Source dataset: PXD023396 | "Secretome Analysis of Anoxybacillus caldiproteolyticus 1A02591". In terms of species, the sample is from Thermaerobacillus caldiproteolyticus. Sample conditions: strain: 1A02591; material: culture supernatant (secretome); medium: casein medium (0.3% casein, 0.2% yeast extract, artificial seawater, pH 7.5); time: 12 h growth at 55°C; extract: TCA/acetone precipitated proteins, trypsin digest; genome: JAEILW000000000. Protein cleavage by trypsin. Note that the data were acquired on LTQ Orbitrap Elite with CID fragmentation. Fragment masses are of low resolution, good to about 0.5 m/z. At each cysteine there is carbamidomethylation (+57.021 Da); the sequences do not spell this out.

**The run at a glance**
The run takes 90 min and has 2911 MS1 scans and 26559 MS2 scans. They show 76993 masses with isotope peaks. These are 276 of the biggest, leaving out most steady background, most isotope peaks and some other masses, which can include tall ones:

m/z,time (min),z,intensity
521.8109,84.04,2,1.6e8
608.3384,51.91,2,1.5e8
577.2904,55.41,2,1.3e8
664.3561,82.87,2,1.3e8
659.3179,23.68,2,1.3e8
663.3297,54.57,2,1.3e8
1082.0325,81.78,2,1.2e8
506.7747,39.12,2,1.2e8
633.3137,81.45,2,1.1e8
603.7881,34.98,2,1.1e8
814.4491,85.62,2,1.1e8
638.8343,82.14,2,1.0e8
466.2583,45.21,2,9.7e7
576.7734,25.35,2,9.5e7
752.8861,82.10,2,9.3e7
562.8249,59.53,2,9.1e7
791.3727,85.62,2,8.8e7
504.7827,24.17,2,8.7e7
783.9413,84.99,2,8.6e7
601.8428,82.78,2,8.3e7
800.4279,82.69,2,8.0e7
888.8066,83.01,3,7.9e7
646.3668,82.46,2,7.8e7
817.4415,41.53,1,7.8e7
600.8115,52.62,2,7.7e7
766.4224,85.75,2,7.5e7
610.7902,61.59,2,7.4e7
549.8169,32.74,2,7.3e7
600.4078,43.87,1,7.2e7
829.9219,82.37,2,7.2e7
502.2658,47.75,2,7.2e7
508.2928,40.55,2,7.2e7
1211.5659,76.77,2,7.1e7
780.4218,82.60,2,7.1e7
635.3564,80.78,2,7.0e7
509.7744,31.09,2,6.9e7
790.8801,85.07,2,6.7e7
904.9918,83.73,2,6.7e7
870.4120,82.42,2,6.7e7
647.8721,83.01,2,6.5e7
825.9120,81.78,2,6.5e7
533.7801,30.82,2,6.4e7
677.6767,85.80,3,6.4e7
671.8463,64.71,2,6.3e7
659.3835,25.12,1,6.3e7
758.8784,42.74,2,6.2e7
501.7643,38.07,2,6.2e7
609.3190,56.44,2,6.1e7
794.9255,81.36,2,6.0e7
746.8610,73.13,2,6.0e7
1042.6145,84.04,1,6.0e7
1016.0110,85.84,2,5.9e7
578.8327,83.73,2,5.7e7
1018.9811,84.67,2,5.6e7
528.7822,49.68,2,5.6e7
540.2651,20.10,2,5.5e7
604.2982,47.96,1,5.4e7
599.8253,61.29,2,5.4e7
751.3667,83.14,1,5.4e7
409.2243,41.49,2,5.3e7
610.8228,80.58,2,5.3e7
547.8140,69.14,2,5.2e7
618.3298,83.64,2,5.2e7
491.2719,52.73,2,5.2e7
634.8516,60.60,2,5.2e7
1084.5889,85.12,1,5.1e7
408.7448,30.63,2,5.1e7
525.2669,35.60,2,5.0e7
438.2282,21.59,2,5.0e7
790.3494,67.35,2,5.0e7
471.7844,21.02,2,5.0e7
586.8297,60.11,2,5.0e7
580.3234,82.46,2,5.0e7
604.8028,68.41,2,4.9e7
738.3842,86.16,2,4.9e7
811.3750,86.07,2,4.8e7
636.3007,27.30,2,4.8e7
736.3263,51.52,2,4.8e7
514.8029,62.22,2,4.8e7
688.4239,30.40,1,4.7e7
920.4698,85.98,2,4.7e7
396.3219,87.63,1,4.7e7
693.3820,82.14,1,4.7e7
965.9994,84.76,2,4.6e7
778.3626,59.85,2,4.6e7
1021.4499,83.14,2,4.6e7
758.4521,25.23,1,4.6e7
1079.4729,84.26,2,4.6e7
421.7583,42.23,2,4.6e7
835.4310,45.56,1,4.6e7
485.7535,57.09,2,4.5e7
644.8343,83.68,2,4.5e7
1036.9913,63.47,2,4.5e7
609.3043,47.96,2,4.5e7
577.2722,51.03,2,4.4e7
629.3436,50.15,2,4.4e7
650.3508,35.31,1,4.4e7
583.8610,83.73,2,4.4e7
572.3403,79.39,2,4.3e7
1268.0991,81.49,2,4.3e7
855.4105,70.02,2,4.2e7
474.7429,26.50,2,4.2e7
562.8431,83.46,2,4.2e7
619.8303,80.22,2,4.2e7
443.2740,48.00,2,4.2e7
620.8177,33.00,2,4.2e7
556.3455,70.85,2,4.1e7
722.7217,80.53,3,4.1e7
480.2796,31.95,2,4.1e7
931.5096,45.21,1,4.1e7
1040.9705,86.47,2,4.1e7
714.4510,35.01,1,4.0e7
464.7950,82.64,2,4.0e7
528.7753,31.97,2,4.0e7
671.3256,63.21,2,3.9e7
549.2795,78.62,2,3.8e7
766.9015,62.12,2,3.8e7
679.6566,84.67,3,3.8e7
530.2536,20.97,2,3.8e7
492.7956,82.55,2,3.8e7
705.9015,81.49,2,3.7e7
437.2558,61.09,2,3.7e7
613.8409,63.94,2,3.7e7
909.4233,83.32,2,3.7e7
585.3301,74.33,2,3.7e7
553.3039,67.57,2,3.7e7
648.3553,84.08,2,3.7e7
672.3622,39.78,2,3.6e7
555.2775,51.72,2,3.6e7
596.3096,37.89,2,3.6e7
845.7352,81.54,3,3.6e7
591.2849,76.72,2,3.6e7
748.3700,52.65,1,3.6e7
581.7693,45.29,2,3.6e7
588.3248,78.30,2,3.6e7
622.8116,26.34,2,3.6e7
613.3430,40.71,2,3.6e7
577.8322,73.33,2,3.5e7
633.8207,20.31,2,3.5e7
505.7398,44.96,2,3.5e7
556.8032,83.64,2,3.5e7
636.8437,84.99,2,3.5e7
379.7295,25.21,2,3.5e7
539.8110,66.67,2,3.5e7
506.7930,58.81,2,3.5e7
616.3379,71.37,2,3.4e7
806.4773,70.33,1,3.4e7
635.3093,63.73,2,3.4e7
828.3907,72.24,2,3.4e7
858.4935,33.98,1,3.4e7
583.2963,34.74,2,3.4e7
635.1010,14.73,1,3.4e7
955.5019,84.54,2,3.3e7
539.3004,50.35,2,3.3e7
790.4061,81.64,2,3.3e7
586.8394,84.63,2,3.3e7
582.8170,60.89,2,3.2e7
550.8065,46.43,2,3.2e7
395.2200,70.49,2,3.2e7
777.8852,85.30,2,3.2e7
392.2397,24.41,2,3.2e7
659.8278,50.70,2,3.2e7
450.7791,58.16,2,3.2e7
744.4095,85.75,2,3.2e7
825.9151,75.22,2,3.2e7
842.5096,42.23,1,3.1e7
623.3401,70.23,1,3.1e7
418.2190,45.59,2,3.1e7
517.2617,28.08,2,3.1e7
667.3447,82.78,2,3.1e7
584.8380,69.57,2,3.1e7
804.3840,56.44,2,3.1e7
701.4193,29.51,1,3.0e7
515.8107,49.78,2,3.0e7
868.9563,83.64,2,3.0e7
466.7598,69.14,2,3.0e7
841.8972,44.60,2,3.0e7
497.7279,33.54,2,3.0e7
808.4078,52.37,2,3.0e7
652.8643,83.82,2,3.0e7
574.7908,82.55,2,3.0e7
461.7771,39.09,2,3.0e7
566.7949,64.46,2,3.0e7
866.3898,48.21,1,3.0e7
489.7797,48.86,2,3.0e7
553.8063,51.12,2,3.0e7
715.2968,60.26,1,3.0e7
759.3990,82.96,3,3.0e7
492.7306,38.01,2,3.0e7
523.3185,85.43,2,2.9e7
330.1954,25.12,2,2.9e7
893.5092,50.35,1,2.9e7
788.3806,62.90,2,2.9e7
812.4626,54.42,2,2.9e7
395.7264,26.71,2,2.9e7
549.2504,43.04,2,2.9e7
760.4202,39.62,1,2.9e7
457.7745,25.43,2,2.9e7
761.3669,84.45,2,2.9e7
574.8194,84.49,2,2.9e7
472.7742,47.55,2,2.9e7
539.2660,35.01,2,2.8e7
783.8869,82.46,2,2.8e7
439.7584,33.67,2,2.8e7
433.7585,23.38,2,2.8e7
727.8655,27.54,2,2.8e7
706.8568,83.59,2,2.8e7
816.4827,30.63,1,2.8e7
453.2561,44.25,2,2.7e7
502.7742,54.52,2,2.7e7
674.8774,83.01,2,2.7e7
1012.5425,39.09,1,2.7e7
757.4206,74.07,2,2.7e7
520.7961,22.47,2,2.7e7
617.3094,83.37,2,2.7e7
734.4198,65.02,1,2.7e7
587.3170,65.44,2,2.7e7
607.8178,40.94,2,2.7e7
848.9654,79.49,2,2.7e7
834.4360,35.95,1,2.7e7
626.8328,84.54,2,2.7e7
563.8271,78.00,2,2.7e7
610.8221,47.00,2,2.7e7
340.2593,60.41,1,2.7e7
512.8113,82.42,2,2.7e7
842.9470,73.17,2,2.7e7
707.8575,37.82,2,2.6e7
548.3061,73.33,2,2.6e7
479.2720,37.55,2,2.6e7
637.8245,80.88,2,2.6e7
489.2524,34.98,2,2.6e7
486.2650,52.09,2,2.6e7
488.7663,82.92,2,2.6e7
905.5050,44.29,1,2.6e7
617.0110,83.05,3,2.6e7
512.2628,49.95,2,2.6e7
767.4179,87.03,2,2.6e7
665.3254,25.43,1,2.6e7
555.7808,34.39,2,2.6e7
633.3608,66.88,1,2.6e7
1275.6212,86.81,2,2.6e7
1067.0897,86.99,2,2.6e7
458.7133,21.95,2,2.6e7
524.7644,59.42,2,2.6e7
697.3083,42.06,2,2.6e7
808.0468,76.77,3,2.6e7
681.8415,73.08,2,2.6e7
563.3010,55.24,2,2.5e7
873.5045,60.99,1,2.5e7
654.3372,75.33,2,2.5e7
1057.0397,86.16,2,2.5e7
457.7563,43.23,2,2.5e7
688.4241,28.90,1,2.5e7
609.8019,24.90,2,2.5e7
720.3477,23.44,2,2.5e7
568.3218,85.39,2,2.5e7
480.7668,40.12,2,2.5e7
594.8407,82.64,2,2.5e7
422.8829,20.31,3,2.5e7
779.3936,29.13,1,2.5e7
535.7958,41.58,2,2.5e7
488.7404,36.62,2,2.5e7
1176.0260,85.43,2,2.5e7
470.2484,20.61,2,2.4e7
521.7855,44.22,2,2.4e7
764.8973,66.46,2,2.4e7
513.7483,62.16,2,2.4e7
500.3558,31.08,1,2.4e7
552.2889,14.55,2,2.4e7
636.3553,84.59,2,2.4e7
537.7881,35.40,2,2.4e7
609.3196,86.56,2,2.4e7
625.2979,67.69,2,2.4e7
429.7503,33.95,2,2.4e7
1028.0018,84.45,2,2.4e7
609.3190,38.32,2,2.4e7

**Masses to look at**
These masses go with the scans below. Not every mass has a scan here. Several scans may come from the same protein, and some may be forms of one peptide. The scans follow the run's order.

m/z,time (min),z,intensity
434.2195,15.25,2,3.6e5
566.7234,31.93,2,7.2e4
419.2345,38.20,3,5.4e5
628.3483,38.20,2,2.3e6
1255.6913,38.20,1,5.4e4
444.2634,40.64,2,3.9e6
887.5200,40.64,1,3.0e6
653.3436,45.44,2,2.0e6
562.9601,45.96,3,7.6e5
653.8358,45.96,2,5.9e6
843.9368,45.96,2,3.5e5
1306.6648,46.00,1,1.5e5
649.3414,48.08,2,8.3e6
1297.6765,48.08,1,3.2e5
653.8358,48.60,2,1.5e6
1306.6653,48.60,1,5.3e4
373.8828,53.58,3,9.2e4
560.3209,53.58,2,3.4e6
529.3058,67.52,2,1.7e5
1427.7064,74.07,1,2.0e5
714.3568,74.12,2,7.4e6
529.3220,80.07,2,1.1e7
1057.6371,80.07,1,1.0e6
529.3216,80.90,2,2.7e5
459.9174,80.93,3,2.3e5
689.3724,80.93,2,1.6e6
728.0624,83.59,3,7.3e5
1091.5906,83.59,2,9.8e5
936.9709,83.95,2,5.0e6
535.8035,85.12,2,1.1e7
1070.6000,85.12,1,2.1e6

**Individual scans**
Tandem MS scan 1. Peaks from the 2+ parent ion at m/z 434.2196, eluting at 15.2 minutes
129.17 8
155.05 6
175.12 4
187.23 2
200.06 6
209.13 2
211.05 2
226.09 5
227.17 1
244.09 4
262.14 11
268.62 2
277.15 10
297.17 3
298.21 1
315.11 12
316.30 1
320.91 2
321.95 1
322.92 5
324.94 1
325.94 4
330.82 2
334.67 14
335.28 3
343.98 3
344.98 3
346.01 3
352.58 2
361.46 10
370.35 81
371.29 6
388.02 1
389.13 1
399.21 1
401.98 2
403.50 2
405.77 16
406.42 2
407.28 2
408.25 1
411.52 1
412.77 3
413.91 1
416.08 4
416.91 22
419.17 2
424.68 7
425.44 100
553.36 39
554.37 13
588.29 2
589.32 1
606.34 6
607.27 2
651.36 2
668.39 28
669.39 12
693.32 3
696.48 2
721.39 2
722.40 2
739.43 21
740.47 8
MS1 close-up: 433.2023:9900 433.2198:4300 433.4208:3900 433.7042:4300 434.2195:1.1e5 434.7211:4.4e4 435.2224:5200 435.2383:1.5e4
Candidate: GAADKYSR
ID confidence: 99%
Other contenders: n/a
Protein: Aspartate--tRNA(Asp/Asn) ligase (aspS, A0A7V9Z3Y5, Thermaerobacillus caldiproteolyticus)
What each peak is: 129.17 (b2), 175.12 (y1), 200.06 (b3), 244.09 (y2-H2O), 262.14 (y2), 277.15 (y4 2+), 297.17 (b4-H2O), 315.11 (b4), 334.67 (y5 2+), 361.46 (y6-H2O 2+), 370.35 (y6 2+), 405.77 (y7 2+), 425.44 (p-H2O 2+), 553.36 (y4), 554.37 (y4 M+1), 588.29 (b6-H2O), 606.34 (b6), 607.27 (b6 M+1), 651.36 (y5-NH3), 668.39 (y5), 669.39 (y5 M+1), 693.32 (b7), 739.43 (y6), 740.47 (y6 M+1)

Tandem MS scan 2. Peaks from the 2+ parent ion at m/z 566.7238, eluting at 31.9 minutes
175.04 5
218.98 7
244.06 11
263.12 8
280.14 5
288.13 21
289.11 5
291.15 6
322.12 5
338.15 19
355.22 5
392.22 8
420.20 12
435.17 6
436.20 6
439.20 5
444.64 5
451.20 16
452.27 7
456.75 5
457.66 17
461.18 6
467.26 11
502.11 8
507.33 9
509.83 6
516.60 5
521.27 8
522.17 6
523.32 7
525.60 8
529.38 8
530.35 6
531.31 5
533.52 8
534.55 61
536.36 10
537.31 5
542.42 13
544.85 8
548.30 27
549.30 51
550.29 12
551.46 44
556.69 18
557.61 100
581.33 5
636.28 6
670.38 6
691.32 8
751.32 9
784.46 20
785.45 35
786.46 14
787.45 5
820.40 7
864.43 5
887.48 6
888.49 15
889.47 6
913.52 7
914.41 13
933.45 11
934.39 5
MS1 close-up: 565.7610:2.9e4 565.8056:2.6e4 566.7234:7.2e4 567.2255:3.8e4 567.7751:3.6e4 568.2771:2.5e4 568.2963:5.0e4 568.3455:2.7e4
Candidate: MSYDEAM[Oxidation]NR
ID confidence: 99%
Other contenders: n/a
Protein: Aspartate--tRNA(Asp/Asn) ligase (aspS, A0A7V9Z3Y5, Thermaerobacillus caldiproteolyticus)
What each peak is: 175.04 (y1), 218.98 (b2), 436.20 (y3), 457.66 (y7 2+), 507.33 (y4), 557.61 (p-H2O 2+), 636.28 (y5), 751.32 (y6), 914.41 (y7)

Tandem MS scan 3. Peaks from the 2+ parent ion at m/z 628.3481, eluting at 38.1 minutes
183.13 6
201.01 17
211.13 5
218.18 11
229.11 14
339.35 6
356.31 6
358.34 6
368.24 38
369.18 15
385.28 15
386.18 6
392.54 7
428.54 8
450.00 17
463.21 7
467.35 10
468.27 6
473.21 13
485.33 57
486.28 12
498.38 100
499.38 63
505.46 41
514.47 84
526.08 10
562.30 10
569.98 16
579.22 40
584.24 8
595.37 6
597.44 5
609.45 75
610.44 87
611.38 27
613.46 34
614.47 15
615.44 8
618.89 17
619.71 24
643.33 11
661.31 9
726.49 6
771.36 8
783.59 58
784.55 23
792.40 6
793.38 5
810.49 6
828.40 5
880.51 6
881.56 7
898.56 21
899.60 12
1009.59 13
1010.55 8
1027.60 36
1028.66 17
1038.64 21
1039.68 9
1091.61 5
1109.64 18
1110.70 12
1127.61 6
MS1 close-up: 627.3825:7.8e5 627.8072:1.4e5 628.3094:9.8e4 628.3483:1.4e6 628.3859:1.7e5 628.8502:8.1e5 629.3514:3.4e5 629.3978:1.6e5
Candidate: VEEDGLKGPIAK
ID confidence: 99%
Other contenders: n/a
Protein: Aspartate--tRNA(Asp/Asn) ligase (aspS, A0A7V9Z3Y5, Thermaerobacillus caldiproteolyticus)
What each peak is: 211.13 (b2-H2O), 218.18 (y2), 229.11 (b2), 358.34 (b3), 392.54 (y8 2+), 450.00 (y9 2+), 467.35 (y5-H2O), 473.21 (b4), 485.33 (y5), 486.28 (y5 M+1), 505.46 (y10-H2O 2+), 514.47 (y10 2+), 569.98 (y11-H2O 2+), 579.22 (y11 2+), 595.37 (y6-H2O), 613.46 (y6), 614.47 (y6 M+1), 619.71 (p-H2O 2+), 643.33 (b6), 726.49 (y7), 771.36 (b7), 783.59 (y8), 784.55 (y8 M+1), 810.49 (b8-H2O), 828.40 (b8), 880.51 (y9-H2O), 881.56 (y9-NH3), 898.56 (y9), 899.60 (y9 M+1), 1009.59 (y10-H2O), 1010.55 (y10-H2O M+1), 1027.60 (y10), 1028.66 (y10 M+1), 1038.64 (b10), 1039.68 (b10 M+1), 1091.61 (b11-H2O), 1109.64 (b11), 1110.70 (b11 M+1)

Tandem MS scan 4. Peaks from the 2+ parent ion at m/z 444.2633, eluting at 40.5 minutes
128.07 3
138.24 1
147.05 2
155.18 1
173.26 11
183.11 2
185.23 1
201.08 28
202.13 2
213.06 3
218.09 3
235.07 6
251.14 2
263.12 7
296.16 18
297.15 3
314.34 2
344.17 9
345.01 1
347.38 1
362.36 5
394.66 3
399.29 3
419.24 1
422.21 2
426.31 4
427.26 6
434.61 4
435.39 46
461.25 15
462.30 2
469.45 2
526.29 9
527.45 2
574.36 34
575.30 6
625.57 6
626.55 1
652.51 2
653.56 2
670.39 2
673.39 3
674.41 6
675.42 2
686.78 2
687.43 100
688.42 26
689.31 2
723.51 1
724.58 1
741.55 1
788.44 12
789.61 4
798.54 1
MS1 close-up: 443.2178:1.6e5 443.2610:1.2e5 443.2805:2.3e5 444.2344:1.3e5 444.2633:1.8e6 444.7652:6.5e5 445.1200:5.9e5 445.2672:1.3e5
Candidate: VTIINEAK
ID confidence: 99%
Other contenders: n/a
Protein: Aspartate--tRNA(Asp/Asn) ligase (aspS, A0A7V9Z3Y5, Thermaerobacillus caldiproteolyticus)
What each peak is: 173.26 (a2), 183.11 (b2-H2O), 201.08 (b2), 218.09 (y2), 296.16 (b3-H2O), 314.34 (b3), 344.17 (y6 2+), 399.29 (a4), 427.26 (b4), 435.39 (p-H2O 2+), 461.25 (y4), 462.30 (y4 M+1), 574.36 (y5), 575.30 (y5 M+1), 687.43 (y6), 688.42 (y6 M+1), 788.44 (y7), 789.61 (y7 M+1)

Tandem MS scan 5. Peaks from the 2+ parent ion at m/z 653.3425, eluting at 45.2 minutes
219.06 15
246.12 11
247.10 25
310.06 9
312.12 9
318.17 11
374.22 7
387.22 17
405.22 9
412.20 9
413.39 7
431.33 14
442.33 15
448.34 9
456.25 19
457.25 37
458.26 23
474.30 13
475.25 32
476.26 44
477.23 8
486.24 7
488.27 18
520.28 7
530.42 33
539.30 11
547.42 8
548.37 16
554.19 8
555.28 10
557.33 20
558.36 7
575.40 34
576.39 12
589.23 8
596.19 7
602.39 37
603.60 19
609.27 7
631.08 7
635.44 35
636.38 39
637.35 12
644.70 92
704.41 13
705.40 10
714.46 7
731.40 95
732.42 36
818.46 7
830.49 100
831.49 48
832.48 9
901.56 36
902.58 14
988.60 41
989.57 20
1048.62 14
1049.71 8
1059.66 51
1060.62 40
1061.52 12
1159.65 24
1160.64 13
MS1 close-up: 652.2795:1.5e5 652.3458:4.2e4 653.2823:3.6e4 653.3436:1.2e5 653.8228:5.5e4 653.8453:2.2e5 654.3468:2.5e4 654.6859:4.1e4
Candidate: VFASAVENGGQVK
ID confidence: 99%
Other contenders: n/a
Protein: Aspartate--tRNA(Asp/Asn) ligase (aspS, A0A7V9Z3Y5, Thermaerobacillus caldiproteolyticus)
What each peak is: 246.12 (y2), 247.10 (b2), 318.17 (b3), 374.22 (y3), 387.22 (b4-H2O), 405.22 (b4), 431.33 (y4), 448.34 (a5), 476.26 (b5), 477.23 (b5 M+1), 488.27 (y5), 530.42 (y11 2+), 547.42 (a6), 557.33 (b6-H2O), 575.40 (b6), 576.39 (b6 M+1), 602.39 (y6), 644.70 (p-H2O 2+), 704.41 (b7), 714.46 (y7-NH3), 731.40 (y7), 732.42 (y7 M+1), 818.46 (b8), 830.49 (y8), 831.49 (y8 M+1), 901.56 (y9), 902.58 (y9 M+1), 988.60 (y10), 989.57 (y10 M+1), 1059.66 (y11), 1159.65 (b12), 1160.64 (b12 M+1)

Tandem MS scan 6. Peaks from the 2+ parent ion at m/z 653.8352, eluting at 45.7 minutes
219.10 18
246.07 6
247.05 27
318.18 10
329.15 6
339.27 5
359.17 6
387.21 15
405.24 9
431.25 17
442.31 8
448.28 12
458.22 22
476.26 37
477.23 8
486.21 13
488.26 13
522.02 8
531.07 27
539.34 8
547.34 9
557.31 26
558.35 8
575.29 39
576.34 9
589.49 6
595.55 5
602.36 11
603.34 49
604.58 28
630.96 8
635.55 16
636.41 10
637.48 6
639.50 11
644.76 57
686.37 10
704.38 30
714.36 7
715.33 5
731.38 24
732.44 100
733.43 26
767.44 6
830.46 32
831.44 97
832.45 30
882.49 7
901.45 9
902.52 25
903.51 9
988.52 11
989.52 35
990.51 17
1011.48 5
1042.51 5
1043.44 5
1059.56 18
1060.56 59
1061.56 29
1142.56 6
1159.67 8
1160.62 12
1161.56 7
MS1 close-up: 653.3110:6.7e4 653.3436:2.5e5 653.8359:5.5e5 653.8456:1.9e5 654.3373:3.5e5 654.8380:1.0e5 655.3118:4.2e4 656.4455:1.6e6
Relative to scan 5, this peptide measures about 0.99 Da heavier. Recurring here: scan 5's b3, b4, b5, b6, b7, y2, y4 and y5.
Candidate: VFASAVEN[Deamidated]GGQVK
ID confidence: 99%
Other contenders: n/a
Protein: Aspartate--tRNA(Asp/Asn) ligase (aspS, A0A7V9Z3Y5, Thermaerobacillus caldiproteolyticus)
What each peak is: 219.10 (a2), 246.07 (y2), 247.05 (b2), 318.18 (b3), 387.21 (b4-H2O), 405.24 (b4), 431.25 (y4), 448.28 (a5), 458.22 (b5-H2O), 476.26 (b5), 477.23 (b5 M+1), 488.26 (y5), 531.07 (y11 2+), 547.34 (a6), 557.31 (b6-H2O), 575.29 (b6), 576.34 (b6 M+1), 603.34 (y6), 644.76 (p-H2O 2+), 686.37 (b7-H2O), 704.38 (b7), 714.36 (y7-H2O), 732.44 (y7), 733.43 (y7 M+1), 831.44 (y8), 832.45 (y8 M+1), 902.52 (y9), 903.51 (y9 M+1), 989.52 (y10), 990.51 (y10 M+1), 1042.51 (y11-H2O), 1060.56 (y11), 1061.56 (b11), 1142.56 (b12-H2O), 1160.62 (b12), 1161.56 (b12 M+1)

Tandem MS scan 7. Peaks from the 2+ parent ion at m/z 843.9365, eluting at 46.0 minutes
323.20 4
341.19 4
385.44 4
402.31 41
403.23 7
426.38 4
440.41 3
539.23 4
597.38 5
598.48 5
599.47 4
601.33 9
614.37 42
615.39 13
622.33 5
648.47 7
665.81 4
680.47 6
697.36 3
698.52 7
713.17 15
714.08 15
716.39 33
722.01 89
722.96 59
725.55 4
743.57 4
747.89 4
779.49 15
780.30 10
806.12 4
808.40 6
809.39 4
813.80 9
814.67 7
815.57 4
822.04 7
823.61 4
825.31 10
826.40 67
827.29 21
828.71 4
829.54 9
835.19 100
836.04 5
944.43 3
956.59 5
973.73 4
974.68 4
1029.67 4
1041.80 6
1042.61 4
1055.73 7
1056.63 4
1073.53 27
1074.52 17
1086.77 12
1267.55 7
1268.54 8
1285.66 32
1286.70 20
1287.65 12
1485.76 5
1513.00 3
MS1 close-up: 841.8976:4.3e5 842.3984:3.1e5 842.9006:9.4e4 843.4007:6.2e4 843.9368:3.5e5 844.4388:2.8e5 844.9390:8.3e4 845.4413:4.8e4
Candidate: EDLSRLETEPDKVR
ID confidence: 99%
Other contenders: n/a
Protein: Aspartate--tRNA(Asp/Asn) ligase (aspS, A0A7V9Z3Y5, Thermaerobacillus caldiproteolyticus)
What each peak is: 341.19 (b3-NH3), 402.31 (y3), 403.23 (y3 M+1), 597.38 (y5-NH3), 601.33 (b5), 614.37 (y5), 615.39 (y5 M+1), 697.36 (b6-NH3), 713.17 (y12-H2O 2+), 722.01 (y12 2+), 743.57 (y6), 779.49 (y13 2+), 825.31 (b7-H2O), 826.40 (b7-NH3), 827.29 (b7-NH3 M+1), 835.19 (p-H2O 2+), 944.43 (b8), 1073.53 (b9), 1074.52 (b9 M+1), 1086.77 (y9), 1267.55 (b11-H2O), 1268.54 (b11-NH3), 1285.66 (b11), 1286.70 (b11 M+1)

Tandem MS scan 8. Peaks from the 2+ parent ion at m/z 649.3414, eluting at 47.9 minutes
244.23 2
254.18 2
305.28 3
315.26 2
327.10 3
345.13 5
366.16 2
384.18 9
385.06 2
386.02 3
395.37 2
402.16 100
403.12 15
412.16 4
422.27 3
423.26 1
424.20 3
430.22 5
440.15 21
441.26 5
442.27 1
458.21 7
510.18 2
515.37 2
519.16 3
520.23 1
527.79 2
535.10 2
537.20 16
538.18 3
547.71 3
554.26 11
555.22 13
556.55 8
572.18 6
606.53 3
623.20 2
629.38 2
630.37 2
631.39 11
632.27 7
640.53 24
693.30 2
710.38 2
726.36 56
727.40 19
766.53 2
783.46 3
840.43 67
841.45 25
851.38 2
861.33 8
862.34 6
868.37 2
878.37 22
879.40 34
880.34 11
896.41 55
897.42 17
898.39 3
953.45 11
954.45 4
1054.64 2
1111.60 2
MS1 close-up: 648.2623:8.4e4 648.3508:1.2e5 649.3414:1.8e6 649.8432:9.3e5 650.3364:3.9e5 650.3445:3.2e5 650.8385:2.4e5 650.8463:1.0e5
Candidate: GEGTINPNIPTGK
ID confidence: 99%
Other contenders: n/a
Protein: Aspartate--tRNA(Asp/Asn) ligase (aspS, A0A7V9Z3Y5, Thermaerobacillus caldiproteolyticus)
What each peak is: 305.28 (y3), 327.10 (b4-H2O), 345.13 (b4), 384.18 (y4-H2O), 385.06 (y4-H2O M+1), 402.16 (y4), 403.12 (y4 M+1), 430.22 (a5), 440.15 (b5-H2O), 441.26 (b5-H2O M+1), 458.21 (b5), 515.37 (y5), 527.79 (y10 2+), 554.26 (b6-H2O), 555.22 (b6-NH3), 556.55 (y11 2+), 572.18 (b6), 640.53 (p-H2O 2+), 726.36 (y7), 727.40 (y7 M+1), 783.46 (b8), 840.43 (y8), 841.45 (y8 M+1), 868.37 (a9), 878.37 (b9-H2O), 879.40 (b9-NH3), 880.34 (b9-NH3 M+1), 896.41 (b9), 897.42 (b9 M+1), 953.45 (y9), 954.45 (y9 M+1), 1111.60 (y11)

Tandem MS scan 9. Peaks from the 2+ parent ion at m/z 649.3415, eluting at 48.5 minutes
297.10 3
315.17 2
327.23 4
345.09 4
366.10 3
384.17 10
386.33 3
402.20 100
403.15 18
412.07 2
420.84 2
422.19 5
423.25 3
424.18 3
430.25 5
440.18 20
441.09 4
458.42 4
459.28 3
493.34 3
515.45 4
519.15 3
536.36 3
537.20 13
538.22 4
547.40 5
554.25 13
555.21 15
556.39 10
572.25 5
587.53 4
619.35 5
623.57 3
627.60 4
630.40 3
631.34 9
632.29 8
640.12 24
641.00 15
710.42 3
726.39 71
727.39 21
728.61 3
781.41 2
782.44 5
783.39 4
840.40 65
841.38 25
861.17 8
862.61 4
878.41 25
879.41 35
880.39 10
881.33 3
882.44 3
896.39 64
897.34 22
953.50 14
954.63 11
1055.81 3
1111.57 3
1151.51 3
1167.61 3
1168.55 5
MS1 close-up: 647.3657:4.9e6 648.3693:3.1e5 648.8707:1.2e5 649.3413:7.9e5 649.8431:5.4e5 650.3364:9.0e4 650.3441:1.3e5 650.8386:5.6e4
Same precursor as scan 8. Shared peaks include scan 8's b4, b6, b9, y4, y7, y8, y9 and y11.
Candidate: GEGTINPNIPTGK
ID confidence: 99%
Other contenders: n/a
Protein: Aspartate--tRNA(Asp/Asn) ligase (aspS, A0A7V9Z3Y5, Thermaerobacillus caldiproteolyticus)
What each peak is: 315.17 (y6 2+), 327.23 (b4-H2O), 345.09 (b4), 384.17 (y4-H2O), 402.20 (y4), 403.15 (y4 M+1), 420.84 (y8 2+), 430.25 (a5), 440.18 (b5-H2O), 441.09 (b5-H2O M+1), 554.25 (b6-H2O), 555.21 (b6-NH3), 572.25 (b6), 640.12 (p-H2O 2+), 726.39 (y7), 727.39 (y7 M+1), 840.40 (y8), 841.38 (y8 M+1), 878.41 (b9-H2O), 879.41 (b9-NH3), 880.39 (b9-NH3 M+1), 896.39 (b9), 897.34 (b9 M+1), 953.50 (y9), 1111.57 (y11), 1151.51 (b12)

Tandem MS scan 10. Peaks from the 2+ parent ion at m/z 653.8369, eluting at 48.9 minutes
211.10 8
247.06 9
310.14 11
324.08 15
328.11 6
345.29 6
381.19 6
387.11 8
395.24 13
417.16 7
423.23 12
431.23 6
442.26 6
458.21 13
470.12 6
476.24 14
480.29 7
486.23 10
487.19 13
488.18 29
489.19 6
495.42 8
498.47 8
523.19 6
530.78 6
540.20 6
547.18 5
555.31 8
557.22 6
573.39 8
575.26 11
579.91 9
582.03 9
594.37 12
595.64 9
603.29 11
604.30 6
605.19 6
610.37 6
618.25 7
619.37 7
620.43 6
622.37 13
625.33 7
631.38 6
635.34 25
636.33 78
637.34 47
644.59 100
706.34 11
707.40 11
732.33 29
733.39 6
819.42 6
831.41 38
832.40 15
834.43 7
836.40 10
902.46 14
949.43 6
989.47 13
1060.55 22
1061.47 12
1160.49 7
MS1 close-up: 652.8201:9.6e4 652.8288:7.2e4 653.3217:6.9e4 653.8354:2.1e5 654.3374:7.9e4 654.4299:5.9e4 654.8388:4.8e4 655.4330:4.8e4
The same precursor as scan 6, but 3 min later. Shared peaks include that scan's y5, y6, y7, y8, y9, y10, y11 and y11 2+.
Candidate: VFASAVEN[Deamidated]GGQVK
ID confidence: 99%
Other contenders: n/a
Protein: Aspartate--tRNA(Asp/Asn) ligase (aspS, A0A7V9Z3Y5, Thermaerobacillus caldiproteolyticus)
What each peak is: 247.06 (b2), 387.11 (b4-H2O), 431.23 (y4), 458.21 (b5-H2O), 476.24 (b5), 486.23 (y10-H2O 2+), 488.18 (y5), 489.19 (y5 M+1), 495.42 (y10 2+), 530.78 (y11 2+), 557.22 (b6-H2O), 575.26 (b6), 603.29 (y6), 644.59 (p-H2O 2+), 732.33 (y7), 733.39 (y7 M+1), 819.42 (b8), 831.41 (y8), 832.40 (y8 M+1), 902.46 (y9), 989.47 (y10), 1060.55 (y11), 1160.49 (b12)

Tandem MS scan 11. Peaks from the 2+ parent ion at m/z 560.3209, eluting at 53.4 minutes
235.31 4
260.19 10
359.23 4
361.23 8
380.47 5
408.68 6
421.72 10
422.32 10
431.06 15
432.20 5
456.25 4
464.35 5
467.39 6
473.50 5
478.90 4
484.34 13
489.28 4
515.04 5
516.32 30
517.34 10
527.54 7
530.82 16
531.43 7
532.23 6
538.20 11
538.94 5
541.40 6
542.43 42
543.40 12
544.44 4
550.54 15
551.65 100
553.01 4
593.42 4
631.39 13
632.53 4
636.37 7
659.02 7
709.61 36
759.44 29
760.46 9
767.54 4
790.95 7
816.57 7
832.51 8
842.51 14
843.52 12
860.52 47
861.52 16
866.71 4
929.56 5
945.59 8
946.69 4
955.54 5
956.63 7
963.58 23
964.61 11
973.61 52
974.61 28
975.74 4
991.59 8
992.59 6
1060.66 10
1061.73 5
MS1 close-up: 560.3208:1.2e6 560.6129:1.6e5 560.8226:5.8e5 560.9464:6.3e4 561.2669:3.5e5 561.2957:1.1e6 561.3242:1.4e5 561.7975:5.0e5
Candidate: RPVMFQTLK
ID confidence: 99%
Other contenders: n/a
Protein: Aspartate--tRNA(Asp/Asn) ligase (aspS, A0A7V9Z3Y5, Thermaerobacillus caldiproteolyticus)
What each peak is: 260.19 (y2), 361.23 (y3), 431.06 (b7 2+), 484.34 (b4), 489.28 (y4), 551.65 (p-H2O 2+), 631.39 (b5), 632.53 (b5 M+1), 636.37 (y5), 759.44 (b6), 760.46 (b6 M+1), 767.54 (y6), 832.51 (a7), 842.51 (b7-H2O), 860.52 (b7), 861.52 (b7 M+1), 955.54 (b8-H2O), 956.63 (b8-NH3), 963.58 (y8), 964.61 (y8 M+1), 973.61 (b8), 974.61 (b8 M+1)

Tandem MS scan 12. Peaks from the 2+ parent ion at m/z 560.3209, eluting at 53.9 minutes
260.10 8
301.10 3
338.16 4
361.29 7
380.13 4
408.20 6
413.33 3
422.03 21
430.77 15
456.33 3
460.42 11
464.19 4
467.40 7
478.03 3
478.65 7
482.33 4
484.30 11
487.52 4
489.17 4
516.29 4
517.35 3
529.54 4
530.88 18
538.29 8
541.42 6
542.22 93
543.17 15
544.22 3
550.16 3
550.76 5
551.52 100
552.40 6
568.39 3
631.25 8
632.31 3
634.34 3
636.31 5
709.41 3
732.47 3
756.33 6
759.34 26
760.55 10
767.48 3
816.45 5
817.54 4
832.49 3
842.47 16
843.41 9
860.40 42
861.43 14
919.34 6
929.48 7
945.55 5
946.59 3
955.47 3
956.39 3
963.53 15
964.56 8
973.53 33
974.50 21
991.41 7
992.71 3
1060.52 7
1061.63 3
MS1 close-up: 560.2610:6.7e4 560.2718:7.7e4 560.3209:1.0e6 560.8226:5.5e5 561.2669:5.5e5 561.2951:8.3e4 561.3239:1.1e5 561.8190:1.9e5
Same precursor as scan 11. Recurring here: scan 11's b7, b7 2+, b8, y2, y3, y4, y5 and y8.
Candidate: RPVMFQTLK
ID confidence: 99%
Other contenders: n/a
Protein: Aspartate--tRNA(Asp/Asn) ligase (aspS, A0A7V9Z3Y5, Thermaerobacillus caldiproteolyticus)
What each peak is: 260.10 (y2), 361.29 (y3), 430.77 (b7 2+), 484.30 (b4), 489.17 (y4), 551.52 (p-H2O 2+), 631.25 (b5), 632.31 (b5 M+1), 636.31 (y5), 759.34 (b6), 842.47 (b7-H2O), 860.40 (b7), 861.43 (b7 M+1), 955.47 (b8-H2O), 956.39 (b8-NH3), 963.53 (y8), 964.56 (y8 M+1), 973.53 (b8), 974.50 (b8 M+1)

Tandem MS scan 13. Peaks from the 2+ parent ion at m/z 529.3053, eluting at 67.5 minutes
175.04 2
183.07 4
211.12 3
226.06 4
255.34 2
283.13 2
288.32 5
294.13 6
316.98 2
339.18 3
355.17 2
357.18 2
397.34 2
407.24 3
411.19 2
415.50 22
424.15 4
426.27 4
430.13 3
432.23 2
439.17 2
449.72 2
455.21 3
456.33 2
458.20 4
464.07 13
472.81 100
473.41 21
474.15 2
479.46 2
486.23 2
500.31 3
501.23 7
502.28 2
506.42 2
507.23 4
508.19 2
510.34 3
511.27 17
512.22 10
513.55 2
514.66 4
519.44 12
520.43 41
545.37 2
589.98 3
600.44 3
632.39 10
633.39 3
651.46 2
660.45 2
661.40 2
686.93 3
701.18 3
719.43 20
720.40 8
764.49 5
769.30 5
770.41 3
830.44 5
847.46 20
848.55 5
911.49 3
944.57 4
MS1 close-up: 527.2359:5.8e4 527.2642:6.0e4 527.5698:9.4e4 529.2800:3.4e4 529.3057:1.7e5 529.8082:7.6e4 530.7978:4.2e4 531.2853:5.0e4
Candidate: LPQSPQIFK
ID confidence: 99%
Other contenders: n/a
Protein: Aspartate--tRNA(Asp/Asn) ligase (aspS, A0A7V9Z3Y5, Thermaerobacillus caldiproteolyticus)
What each peak is: 211.12 (b2), 294.13 (y2), 339.18 (b3), 407.24 (y3), 415.50 (y7-H2O 2+), 426.27 (b4), 464.07 (y8-H2O 2+), 472.81 (y8 2+), 520.43 (p-H2O 2+), 632.39 (y5), 651.46 (b6), 719.43 (y6), 720.40 (y6 M+1), 764.49 (b7), 830.44 (y7-NH3), 847.46 (y7), 848.55 (y7 M+1), 911.49 (b8), 944.57 (y8)

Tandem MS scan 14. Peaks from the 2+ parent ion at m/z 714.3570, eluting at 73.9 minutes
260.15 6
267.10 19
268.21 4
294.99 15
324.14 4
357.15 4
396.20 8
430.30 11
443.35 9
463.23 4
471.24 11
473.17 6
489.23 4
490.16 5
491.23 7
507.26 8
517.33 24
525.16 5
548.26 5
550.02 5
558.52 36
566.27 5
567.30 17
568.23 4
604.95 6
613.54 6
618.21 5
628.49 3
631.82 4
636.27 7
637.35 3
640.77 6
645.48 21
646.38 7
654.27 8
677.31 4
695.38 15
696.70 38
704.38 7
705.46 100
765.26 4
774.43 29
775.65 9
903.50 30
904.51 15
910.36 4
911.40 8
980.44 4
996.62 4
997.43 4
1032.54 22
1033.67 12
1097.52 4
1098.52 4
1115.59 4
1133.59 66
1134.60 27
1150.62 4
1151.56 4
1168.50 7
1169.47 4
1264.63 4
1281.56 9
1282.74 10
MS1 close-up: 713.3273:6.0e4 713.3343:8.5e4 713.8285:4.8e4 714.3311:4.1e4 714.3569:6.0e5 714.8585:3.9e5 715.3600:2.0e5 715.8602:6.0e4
Candidate: FFTEEEQSGLIK
ID confidence: 99%
Other contenders: n/a
Protein: Aspartate--tRNA(Asp/Asn) ligase (aspS, A0A7V9Z3Y5, Thermaerobacillus caldiproteolyticus)
What each peak is: 260.15 (y2), 267.10 (a2), 294.99 (b2), 396.20 (b3), 430.30 (y4), 443.35 (y8-H2O 2+), 507.26 (b4-H2O), 517.33 (y5), 525.16 (b4), 558.52 (y10-H2O 2+), 567.30 (y10 2+), 636.27 (b5-H2O), 637.35 (b5-H2O M+1), 645.48 (y6), 646.38 (y6 M+1), 654.27 (b5), 705.46 (p-H2O 2+), 765.26 (b6-H2O), 774.43 (y7), 903.50 (y8), 904.51 (y8 M+1), 911.40 (b7), 980.44 (b8-H2O), 1032.54 (y9), 1033.67 (y9 M+1), 1115.59 (y10-H2O), 1133.59 (y10), 1134.60 (y10 M+1), 1150.62 (b10-H2O), 1168.50 (b10), 1169.47 (b10 M+1), 1264.63 (b11-NH3), 1281.56 (b11)

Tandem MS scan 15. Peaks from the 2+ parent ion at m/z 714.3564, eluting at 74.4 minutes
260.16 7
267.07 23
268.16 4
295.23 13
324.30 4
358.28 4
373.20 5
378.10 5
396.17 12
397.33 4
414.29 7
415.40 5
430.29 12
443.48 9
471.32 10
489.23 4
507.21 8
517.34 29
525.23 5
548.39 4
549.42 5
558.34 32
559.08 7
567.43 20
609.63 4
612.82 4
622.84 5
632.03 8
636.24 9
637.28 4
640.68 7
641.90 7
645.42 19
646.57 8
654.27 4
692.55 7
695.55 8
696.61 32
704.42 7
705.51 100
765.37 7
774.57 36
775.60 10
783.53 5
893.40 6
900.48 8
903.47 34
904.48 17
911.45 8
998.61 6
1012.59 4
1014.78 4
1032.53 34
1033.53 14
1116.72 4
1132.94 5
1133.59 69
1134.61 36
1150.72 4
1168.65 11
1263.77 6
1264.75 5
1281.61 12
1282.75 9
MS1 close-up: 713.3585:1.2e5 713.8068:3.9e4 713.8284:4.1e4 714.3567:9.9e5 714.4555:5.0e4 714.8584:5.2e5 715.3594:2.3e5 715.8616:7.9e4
The same precursor as scan 14. The peaks in common include that scan's y4, y5, y6, y7, y8, y9, y10 and y10 2+.
Candidate: FFTEEEQSGLIK
ID confidence: 99%
Other contenders: n/a
Protein: Aspartate--tRNA(Asp/Asn) ligase (aspS, A0A7V9Z3Y5, Thermaerobacillus caldiproteolyticus)
What each peak is: 260.16 (y2), 267.07 (a2), 295.23 (b2), 373.20 (y3), 378.10 (b3-H2O), 396.17 (b3), 397.33 (b3 M+1), 430.29 (y4), 443.48 (y8-H2O 2+), 507.21 (b4-H2O), 517.34 (y5), 525.23 (b4), 558.34 (y10-H2O 2+), 567.43 (y10 2+), 636.24 (b5-H2O), 645.42 (y6), 646.57 (y6 M+1), 654.27 (b5), 705.51 (p-H2O 2+), 765.37 (b6-H2O), 774.57 (y7), 775.60 (y7 M+1), 893.40 (b7-H2O), 903.47 (y8), 904.48 (y8 M+1), 911.45 (b7), 1032.53 (y9), 1033.53 (y9 M+1), 1133.59 (y10), 1134.61 (y10 M+1), 1168.65 (b10), 1281.61 (b11), 1282.75 (b11 M+1)

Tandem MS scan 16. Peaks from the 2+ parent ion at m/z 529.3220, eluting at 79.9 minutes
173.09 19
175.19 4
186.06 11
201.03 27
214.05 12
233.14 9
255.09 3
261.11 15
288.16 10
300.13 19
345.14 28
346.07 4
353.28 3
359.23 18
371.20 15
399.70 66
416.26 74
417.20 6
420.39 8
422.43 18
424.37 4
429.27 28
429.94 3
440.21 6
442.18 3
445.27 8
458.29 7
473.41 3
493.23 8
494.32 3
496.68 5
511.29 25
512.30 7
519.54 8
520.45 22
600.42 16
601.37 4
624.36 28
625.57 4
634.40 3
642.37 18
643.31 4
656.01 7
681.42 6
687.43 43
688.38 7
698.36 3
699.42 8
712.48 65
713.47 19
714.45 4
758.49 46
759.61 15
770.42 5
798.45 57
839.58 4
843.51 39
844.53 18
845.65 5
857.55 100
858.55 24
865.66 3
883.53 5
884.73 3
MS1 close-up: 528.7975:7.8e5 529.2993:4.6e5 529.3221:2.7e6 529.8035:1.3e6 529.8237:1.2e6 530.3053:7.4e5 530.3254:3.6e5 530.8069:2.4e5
Candidate: TVVASALGALR
ID confidence: 99%
Other contenders: n/a
Protein: Aspartate--tRNA(Asp/Asn) ligase (aspS, A0A7V9Z3Y5, Thermaerobacillus caldiproteolyticus)
What each peak is: 173.09 (a2), 175.19 (y1), 201.03 (b2), 288.16 (y2), 300.13 (b3), 353.28 (b4-H2O), 359.23 (y3), 371.20 (b4), 416.26 (y4), 417.20 (y4 M+1), 429.27 (y9 2+), 440.21 (b5-H2O), 458.29 (b5), 511.29 (b6-H2O), 520.45 (p-H2O 2+), 600.42 (y6), 601.37 (y6 M+1), 624.36 (b7-H2O), 642.37 (b7), 643.31 (b7 M+1), 681.42 (b8-H2O), 687.43 (y7), 688.38 (y7 M+1), 699.42 (b8), 758.49 (y8), 759.61 (y8 M+1), 770.42 (b9), 839.58 (y9-H2O), 857.55 (y9), 858.55 (y9 M+1), 883.53 (b10), 884.73 (b10 M+1)

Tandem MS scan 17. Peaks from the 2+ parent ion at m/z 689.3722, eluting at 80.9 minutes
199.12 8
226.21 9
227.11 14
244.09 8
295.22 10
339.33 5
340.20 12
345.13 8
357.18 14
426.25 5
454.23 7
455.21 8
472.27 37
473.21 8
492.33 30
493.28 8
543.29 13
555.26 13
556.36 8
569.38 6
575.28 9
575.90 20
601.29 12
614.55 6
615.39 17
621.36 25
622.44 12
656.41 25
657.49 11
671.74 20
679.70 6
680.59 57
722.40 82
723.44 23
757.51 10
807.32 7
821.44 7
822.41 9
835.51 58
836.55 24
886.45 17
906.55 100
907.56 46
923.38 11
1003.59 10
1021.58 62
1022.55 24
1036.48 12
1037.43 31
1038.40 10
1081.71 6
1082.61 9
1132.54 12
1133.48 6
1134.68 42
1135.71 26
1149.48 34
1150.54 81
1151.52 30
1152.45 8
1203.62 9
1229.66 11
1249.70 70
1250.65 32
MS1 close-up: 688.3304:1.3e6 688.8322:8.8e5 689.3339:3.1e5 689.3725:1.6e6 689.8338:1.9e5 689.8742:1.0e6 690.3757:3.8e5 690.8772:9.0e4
Candidate: KDIDALTEFVAR
ID confidence: 99%
Other contenders: n/a
Protein: Aspartate--tRNA(Asp/Asn) ligase (aspS, A0A7V9Z3Y5, Thermaerobacillus caldiproteolyticus)
What each peak is: 226.21 (b2-H2O), 227.11 (b2-NH3), 244.09 (b2), 339.33 (b3-H2O), 340.20 (b3-NH3), 345.13 (y3), 357.18 (b3), 454.23 (b4-H2O), 455.21 (b4-NH3), 472.27 (b4), 473.21 (b4 M+1), 492.33 (y4), 493.28 (y4 M+1), 543.29 (b5), 621.36 (y5), 622.44 (y5 M+1), 656.41 (b6), 657.49 (b6 M+1), 680.59 (p-H2O 2+), 722.40 (y6), 723.44 (y6 M+1), 757.51 (b7), 835.51 (y7), 836.55 (y7 M+1), 886.45 (b8), 906.55 (y8), 907.56 (y8 M+1), 1003.59 (y9-H2O), 1021.58 (y9), 1022.55 (y9 M+1), 1132.54 (b10), 1133.48 (b10 M+1), 1134.68 (y10), 1135.71 (y10 M+1), 1203.62 (b11), 1249.70 (y11), 1250.65 (y11 M+1)

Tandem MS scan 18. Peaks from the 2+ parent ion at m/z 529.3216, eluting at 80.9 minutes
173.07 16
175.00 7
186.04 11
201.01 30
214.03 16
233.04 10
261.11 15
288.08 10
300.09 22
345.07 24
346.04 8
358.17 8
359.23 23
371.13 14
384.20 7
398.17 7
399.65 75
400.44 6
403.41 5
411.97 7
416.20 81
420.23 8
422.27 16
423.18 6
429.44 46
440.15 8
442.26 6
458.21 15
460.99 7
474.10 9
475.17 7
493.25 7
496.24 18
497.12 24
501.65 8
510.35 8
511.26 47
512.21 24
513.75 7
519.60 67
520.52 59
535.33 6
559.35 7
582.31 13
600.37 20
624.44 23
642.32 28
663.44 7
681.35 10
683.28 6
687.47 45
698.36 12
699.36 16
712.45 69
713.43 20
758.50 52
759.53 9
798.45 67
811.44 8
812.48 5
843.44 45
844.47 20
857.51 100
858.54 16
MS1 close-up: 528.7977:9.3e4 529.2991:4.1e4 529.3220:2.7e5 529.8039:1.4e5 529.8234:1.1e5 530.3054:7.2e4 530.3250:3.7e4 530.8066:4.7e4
The same precursor as scan 16. Shared peaks include scan 16's y2, y3, y4, y6, y7, y8, y9 and y9 2+.
Candidate: TVVASALGALR
ID confidence: 99%
Other contenders: n/a
Protein: Aspartate--tRNA(Asp/Asn) ligase (aspS, A0A7V9Z3Y5, Thermaerobacillus caldiproteolyticus)
What each peak is: 173.07 (a2), 175.00 (y1), 201.01 (b2), 288.08 (y2), 300.09 (b3), 359.23 (y3), 371.13 (b4), 398.17 (y4-H2O), 416.20 (y4), 429.44 (y9 2+), 440.15 (b5-H2O), 458.21 (b5), 511.26 (b6-H2O), 600.37 (y6), 624.44 (b7-H2O), 642.32 (b7), 681.35 (b8-H2O), 687.47 (y7), 699.36 (b8), 758.50 (y8), 759.53 (y8 M+1), 857.51 (y9), 858.54 (y9 M+1)

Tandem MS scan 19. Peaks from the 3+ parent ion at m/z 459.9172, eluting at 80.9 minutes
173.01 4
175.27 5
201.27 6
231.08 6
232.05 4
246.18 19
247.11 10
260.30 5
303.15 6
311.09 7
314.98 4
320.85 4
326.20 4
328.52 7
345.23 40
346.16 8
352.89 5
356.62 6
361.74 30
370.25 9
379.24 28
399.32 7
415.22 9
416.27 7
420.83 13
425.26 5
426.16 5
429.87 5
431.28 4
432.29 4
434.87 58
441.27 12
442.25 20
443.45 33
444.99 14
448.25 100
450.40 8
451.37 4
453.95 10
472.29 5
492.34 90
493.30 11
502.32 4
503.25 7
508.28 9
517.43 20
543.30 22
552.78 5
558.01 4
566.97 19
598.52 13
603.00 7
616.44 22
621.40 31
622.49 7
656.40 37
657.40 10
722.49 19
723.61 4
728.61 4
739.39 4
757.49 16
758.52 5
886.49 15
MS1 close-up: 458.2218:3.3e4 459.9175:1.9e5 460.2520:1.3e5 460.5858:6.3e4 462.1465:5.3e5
The same neutral mass as scan 17, at another charge and at about the same time. Shared peaks include that scan's b5, b6, b7, b8, y3, y4, y5 and y6.
Candidate: KDIDALTEFVAR
ID confidence: 99%
Other contenders: n/a
Protein: Aspartate--tRNA(Asp/Asn) ligase (aspS, A0A7V9Z3Y5, Thermaerobacillus caldiproteolyticus)
What each peak is: 175.27 (y1), 246.18 (y2), 345.23 (y3), 361.74 (y6 2+), 370.25 (b7-H2O 2+), 379.24 (b7 2+), 434.87 (b8-H2O 2+), 444.99 (y8-H2O 2+), 472.29 (b4), 492.34 (y4), 493.30 (y4 M+1), 508.28 (b9-H2O 2+), 517.43 (b9 2+), 543.30 (b5), 566.97 (b10 2+), 616.44 (y11-H2O 2+), 621.40 (y5), 622.49 (y5 M+1), 656.40 (b6), 657.40 (b6 M+1), 722.49 (y6), 723.61 (y6 M+1), 739.39 (b7-H2O), 757.49 (b7), 758.52 (b7 M+1), 886.49 (b8)

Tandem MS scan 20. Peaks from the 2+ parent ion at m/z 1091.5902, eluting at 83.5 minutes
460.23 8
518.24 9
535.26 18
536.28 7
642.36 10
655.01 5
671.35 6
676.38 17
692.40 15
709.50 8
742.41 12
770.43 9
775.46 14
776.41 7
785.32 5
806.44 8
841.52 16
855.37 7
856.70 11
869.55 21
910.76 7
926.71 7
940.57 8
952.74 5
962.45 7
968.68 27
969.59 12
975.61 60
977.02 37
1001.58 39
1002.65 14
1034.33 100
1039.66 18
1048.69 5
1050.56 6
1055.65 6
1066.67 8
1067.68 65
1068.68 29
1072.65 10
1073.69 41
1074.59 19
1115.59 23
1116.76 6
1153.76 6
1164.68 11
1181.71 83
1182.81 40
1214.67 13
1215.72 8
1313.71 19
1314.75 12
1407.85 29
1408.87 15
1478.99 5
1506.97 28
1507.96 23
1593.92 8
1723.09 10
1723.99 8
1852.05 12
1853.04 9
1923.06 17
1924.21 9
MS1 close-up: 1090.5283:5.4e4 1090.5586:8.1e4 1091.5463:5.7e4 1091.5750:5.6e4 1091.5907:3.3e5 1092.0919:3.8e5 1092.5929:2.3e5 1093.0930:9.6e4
Candidate: DRTGIVQVVVNPEVSEEALK
ID confidence: 99%
Other contenders: n/a
Protein: Aspartate--tRNA(Asp/Asn) ligase (aspS, A0A7V9Z3Y5, Thermaerobacillus caldiproteolyticus)
What each peak is: 460.23 (y4), 642.36 (b6), 676.38 (y6), 742.41 (a7), 770.43 (b7), 775.46 (y7), 776.41 (y7 M+1), 841.52 (a8), 869.55 (b8), 926.71 (b17 2+), 940.57 (a9), 968.68 (b9), 969.59 (b9 M+1), 1001.58 (y9), 1002.65 (y9 M+1), 1034.33 (y19 2+), 1039.66 (a10), 1050.56 (b10-NH3), 1067.68 (b10), 1068.68 (b10 M+1), 1115.59 (y10), 1116.76 (y10 M+1), 1153.76 (a11), 1164.68 (b11-NH3), 1181.71 (b11), 1182.81 (b11 M+1), 1214.67 (y11), 1215.72 (y11 M+1), 1313.71 (y12), 1314.75 (y12 M+1), 1407.85 (b13), 1408.87 (b13 M+1), 1478.99 (a14), 1506.97 (b14), 1507.96 (b14 M+1), 1593.92 (b15), 1723.09 (b16), 1723.99 (b16 M+1), 1852.05 (b17), 1853.04 (b17 M+1), 1923.06 (b18), 1924.21 (b18 M+1)

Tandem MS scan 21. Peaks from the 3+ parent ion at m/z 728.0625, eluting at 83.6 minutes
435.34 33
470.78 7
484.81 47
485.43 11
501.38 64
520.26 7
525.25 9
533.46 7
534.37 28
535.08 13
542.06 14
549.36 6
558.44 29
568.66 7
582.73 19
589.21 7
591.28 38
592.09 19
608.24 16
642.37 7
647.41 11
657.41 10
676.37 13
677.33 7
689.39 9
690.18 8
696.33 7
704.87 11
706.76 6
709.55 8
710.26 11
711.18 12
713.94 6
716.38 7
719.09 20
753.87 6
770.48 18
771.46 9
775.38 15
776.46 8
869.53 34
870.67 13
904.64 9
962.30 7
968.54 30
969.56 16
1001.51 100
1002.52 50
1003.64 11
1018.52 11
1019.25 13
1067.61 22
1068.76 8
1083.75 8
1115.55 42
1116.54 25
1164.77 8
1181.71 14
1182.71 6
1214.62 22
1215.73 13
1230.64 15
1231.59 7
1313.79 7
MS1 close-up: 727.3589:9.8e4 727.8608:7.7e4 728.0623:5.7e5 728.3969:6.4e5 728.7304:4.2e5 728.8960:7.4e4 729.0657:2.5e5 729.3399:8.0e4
Same neutral mass as scan 20, in a different charge state and at about the same time. The peaks in common include scan 20's b10, b11, y6, y7, y9, y10, y11 and y12.
Candidate: DRTGIVQVVVNPEVSEEALK
ID confidence: 99%
Other contenders: n/a
Protein: Aspartate--tRNA(Asp/Asn) ligase (aspS, A0A7V9Z3Y5, Thermaerobacillus caldiproteolyticus)
What each peak is: 435.34 (b8 2+), 484.81 (b9 2+), 501.38 (y9 2+), 525.25 (b5-H2O or b10-H2O 2+), 534.37 (b10 2+), 549.36 (y10-H2O 2+), 558.44 (y10 2+), 589.21 (y5), 591.28 (b11 2+), 608.24 (y11 2+), 642.37 (b6), 657.41 (y12 2+), 676.37 (y6), 677.33 (y6 M+1), 704.87 (b13 2+), 706.76 (y13 2+), 753.87 (b14 2+), 770.48 (b7), 771.46 (b7 M+1), 775.38 (y7), 776.46 (y7 M+1), 869.53 (b8), 870.67 (b8 M+1), 968.54 (b9), 969.56 (b9 M+1), 1001.51 (y9), 1002.52 (y9 M+1), 1018.52 (b19 2+), 1067.61 (b10), 1068.76 (b10 M+1), 1115.55 (y10), 1116.54 (y10 M+1), 1181.71 (b11), 1182.71 (b11 M+1), 1214.62 (y11), 1215.73 (y11 M+1), 1313.79 (y12)

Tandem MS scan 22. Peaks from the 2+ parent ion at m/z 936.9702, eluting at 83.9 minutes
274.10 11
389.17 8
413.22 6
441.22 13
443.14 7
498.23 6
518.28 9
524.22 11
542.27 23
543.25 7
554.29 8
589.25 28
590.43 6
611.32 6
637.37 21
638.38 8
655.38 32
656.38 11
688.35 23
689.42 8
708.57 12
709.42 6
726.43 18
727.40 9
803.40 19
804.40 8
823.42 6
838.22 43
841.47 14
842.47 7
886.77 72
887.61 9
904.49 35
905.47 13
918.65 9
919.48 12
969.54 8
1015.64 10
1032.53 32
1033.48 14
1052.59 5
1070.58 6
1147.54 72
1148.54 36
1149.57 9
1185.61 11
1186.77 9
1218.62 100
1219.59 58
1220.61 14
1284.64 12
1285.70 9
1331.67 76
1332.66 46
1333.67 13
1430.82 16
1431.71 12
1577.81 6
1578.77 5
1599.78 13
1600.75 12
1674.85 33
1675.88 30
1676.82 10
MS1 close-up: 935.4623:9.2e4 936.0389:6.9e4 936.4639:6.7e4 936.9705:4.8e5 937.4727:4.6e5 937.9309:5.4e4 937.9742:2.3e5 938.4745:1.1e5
Candidate: TPPFVIADQTDVAEDVR
ID confidence: 99%
Other contenders: n/a
Protein: Aspartate--tRNA(Asp/Asn) ligase (aspS, A0A7V9Z3Y5, Thermaerobacillus caldiproteolyticus)
What each peak is: 274.10 (y2), 389.17 (y3), 443.14 (b4), 518.28 (y4), 524.22 (b5-H2O), 542.27 (b5), 543.25 (b5 M+1), 589.25 (y5), 590.43 (y5 M+1), 637.37 (b6-H2O), 655.38 (b6), 656.38 (b6 M+1), 688.35 (y6), 689.42 (y6 M+1), 708.57 (b7-H2O), 726.43 (b7), 727.40 (b7 M+1), 803.40 (y7), 804.40 (y7 M+1), 823.42 (b8-H2O), 838.22 (y15 2+), 841.47 (b8), 842.47 (b8 M+1), 886.77 (y16 2+), 904.49 (y8), 905.47 (y8 M+1), 969.54 (b9), 1032.53 (y9), 1033.48 (y9 M+1), 1052.59 (b10-H2O), 1070.58 (b10), 1147.54 (y10), 1148.54 (y10 M+1), 1185.61 (b11), 1186.77 (b11 M+1), 1218.62 (y11), 1219.59 (y11 M+1), 1284.64 (b12), 1285.70 (b12 M+1), 1331.67 (y12), 1332.66 (y12 M+1), 1430.82 (y13), 1431.71 (y13 M+1), 1577.81 (y14), 1578.77 (y14 M+1), 1599.78 (b15), 1600.75 (b15 M+1), 1674.85 (y15), 1675.88 (y15 M+1)

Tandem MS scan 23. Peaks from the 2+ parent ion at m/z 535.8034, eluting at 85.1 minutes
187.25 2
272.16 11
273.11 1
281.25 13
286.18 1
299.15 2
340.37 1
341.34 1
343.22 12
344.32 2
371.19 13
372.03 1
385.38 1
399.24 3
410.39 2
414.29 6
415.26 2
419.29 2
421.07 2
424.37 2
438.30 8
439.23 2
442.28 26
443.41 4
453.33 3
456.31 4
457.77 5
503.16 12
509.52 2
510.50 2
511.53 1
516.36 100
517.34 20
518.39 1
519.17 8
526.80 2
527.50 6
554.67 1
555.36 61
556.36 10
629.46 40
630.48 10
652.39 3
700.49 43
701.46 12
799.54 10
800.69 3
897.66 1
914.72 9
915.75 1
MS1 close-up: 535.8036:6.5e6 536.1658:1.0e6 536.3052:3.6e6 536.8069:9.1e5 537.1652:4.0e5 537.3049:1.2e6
Candidate: GVDVALPFPR
ID confidence: 99%
Other contenders: n/a
Protein: Aspartate--tRNA(Asp/Asn) ligase (aspS, A0A7V9Z3Y5, Thermaerobacillus caldiproteolyticus)
What each peak is: 272.16 (b3 or y2), 343.22 (a4), 371.19 (b4), 372.03 (b4 M+1), 414.29 (a5), 419.29 (y3), 442.28 (b5), 443.41 (b5 M+1), 457.77 (y8 2+), 516.36 (y4), 517.34 (y4 M+1), 526.80 (p-H2O 2+), 555.36 (b6), 556.36 (b6 M+1), 629.46 (y5), 630.48 (y5 M+1), 652.39 (b7), 700.49 (y6), 701.46 (y6 M+1), 799.54 (y7), 800.69 (y7 M+1), 914.72 (y8), 915.75 (y8 M+1)

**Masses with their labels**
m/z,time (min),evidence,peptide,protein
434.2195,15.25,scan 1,GAADKYSR,aspS
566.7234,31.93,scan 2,MSYDEAM[Oxidation]NR,aspS
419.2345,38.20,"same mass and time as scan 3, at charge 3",VEEDGLKGPIAK,aspS
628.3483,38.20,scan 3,VEEDGLKGPIAK,aspS
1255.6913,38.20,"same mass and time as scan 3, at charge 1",VEEDGLKGPIAK,aspS
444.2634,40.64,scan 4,VTIINEAK,aspS
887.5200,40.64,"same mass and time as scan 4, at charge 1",VTIINEAK,aspS
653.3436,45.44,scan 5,VFASAVENGGQVK,aspS
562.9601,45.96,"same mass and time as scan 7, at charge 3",EDLSRLETEPDKVR,aspS
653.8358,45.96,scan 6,VFASAVEN[Deamidated]GGQVK,aspS
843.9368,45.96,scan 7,EDLSRLETEPDKVR,aspS
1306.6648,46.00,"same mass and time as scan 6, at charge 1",VFASAVEN[Deamidated]GGQVK,aspS
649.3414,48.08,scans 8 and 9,GEGTINPNIPTGK,aspS
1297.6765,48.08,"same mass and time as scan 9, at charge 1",GEGTINPNIPTGK,aspS
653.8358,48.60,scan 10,VFASAVEN[Deamidated]GGQVK,aspS
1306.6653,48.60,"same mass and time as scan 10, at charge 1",VFASAVEN[Deamidated]GGQVK,aspS
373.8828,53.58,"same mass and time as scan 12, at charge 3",RPVMFQTLK,aspS
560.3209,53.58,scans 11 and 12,RPVMFQTLK,aspS
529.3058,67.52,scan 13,LPQSPQIFK,aspS
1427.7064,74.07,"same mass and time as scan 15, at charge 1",FFTEEEQSGLIK,aspS
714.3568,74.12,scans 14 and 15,FFTEEEQSGLIK,aspS
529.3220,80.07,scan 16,TVVASALGALR,aspS
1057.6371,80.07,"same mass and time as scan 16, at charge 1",TVVASALGALR,aspS
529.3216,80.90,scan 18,TVVASALGALR,aspS
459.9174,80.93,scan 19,KDIDALTEFVAR,aspS
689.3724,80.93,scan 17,KDIDALTEFVAR,aspS
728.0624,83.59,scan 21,DRTGIVQVVVNPEVSEEALK,aspS
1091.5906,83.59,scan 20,DRTGIVQVVVNPEVSEEALK,aspS
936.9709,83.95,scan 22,TPPFVIADQTDVAEDVR,aspS
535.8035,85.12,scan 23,GVDVALPFPR,aspS
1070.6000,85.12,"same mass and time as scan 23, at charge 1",GVDVALPFPR,aspS

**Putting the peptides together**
- Scans 1, 2, 3, 4, 5, 6, 7, 8, 9, 10, 11, 12, 13, 14, 15, 16, 17, 18, 19, 20, 21, 22 and 23: 15 peptides of Aspartate--tRNA(Asp/Asn) ligase (aspS, A0A7V9Z3Y5, Thermaerobacillus caldiproteolyticus). These scans cover residues 42-61, 82-94, 102-126, 136-144, 195-203, 266-284, 312-324, 330-349, 360-383, 401-411 and 459-472 of its 591 residues.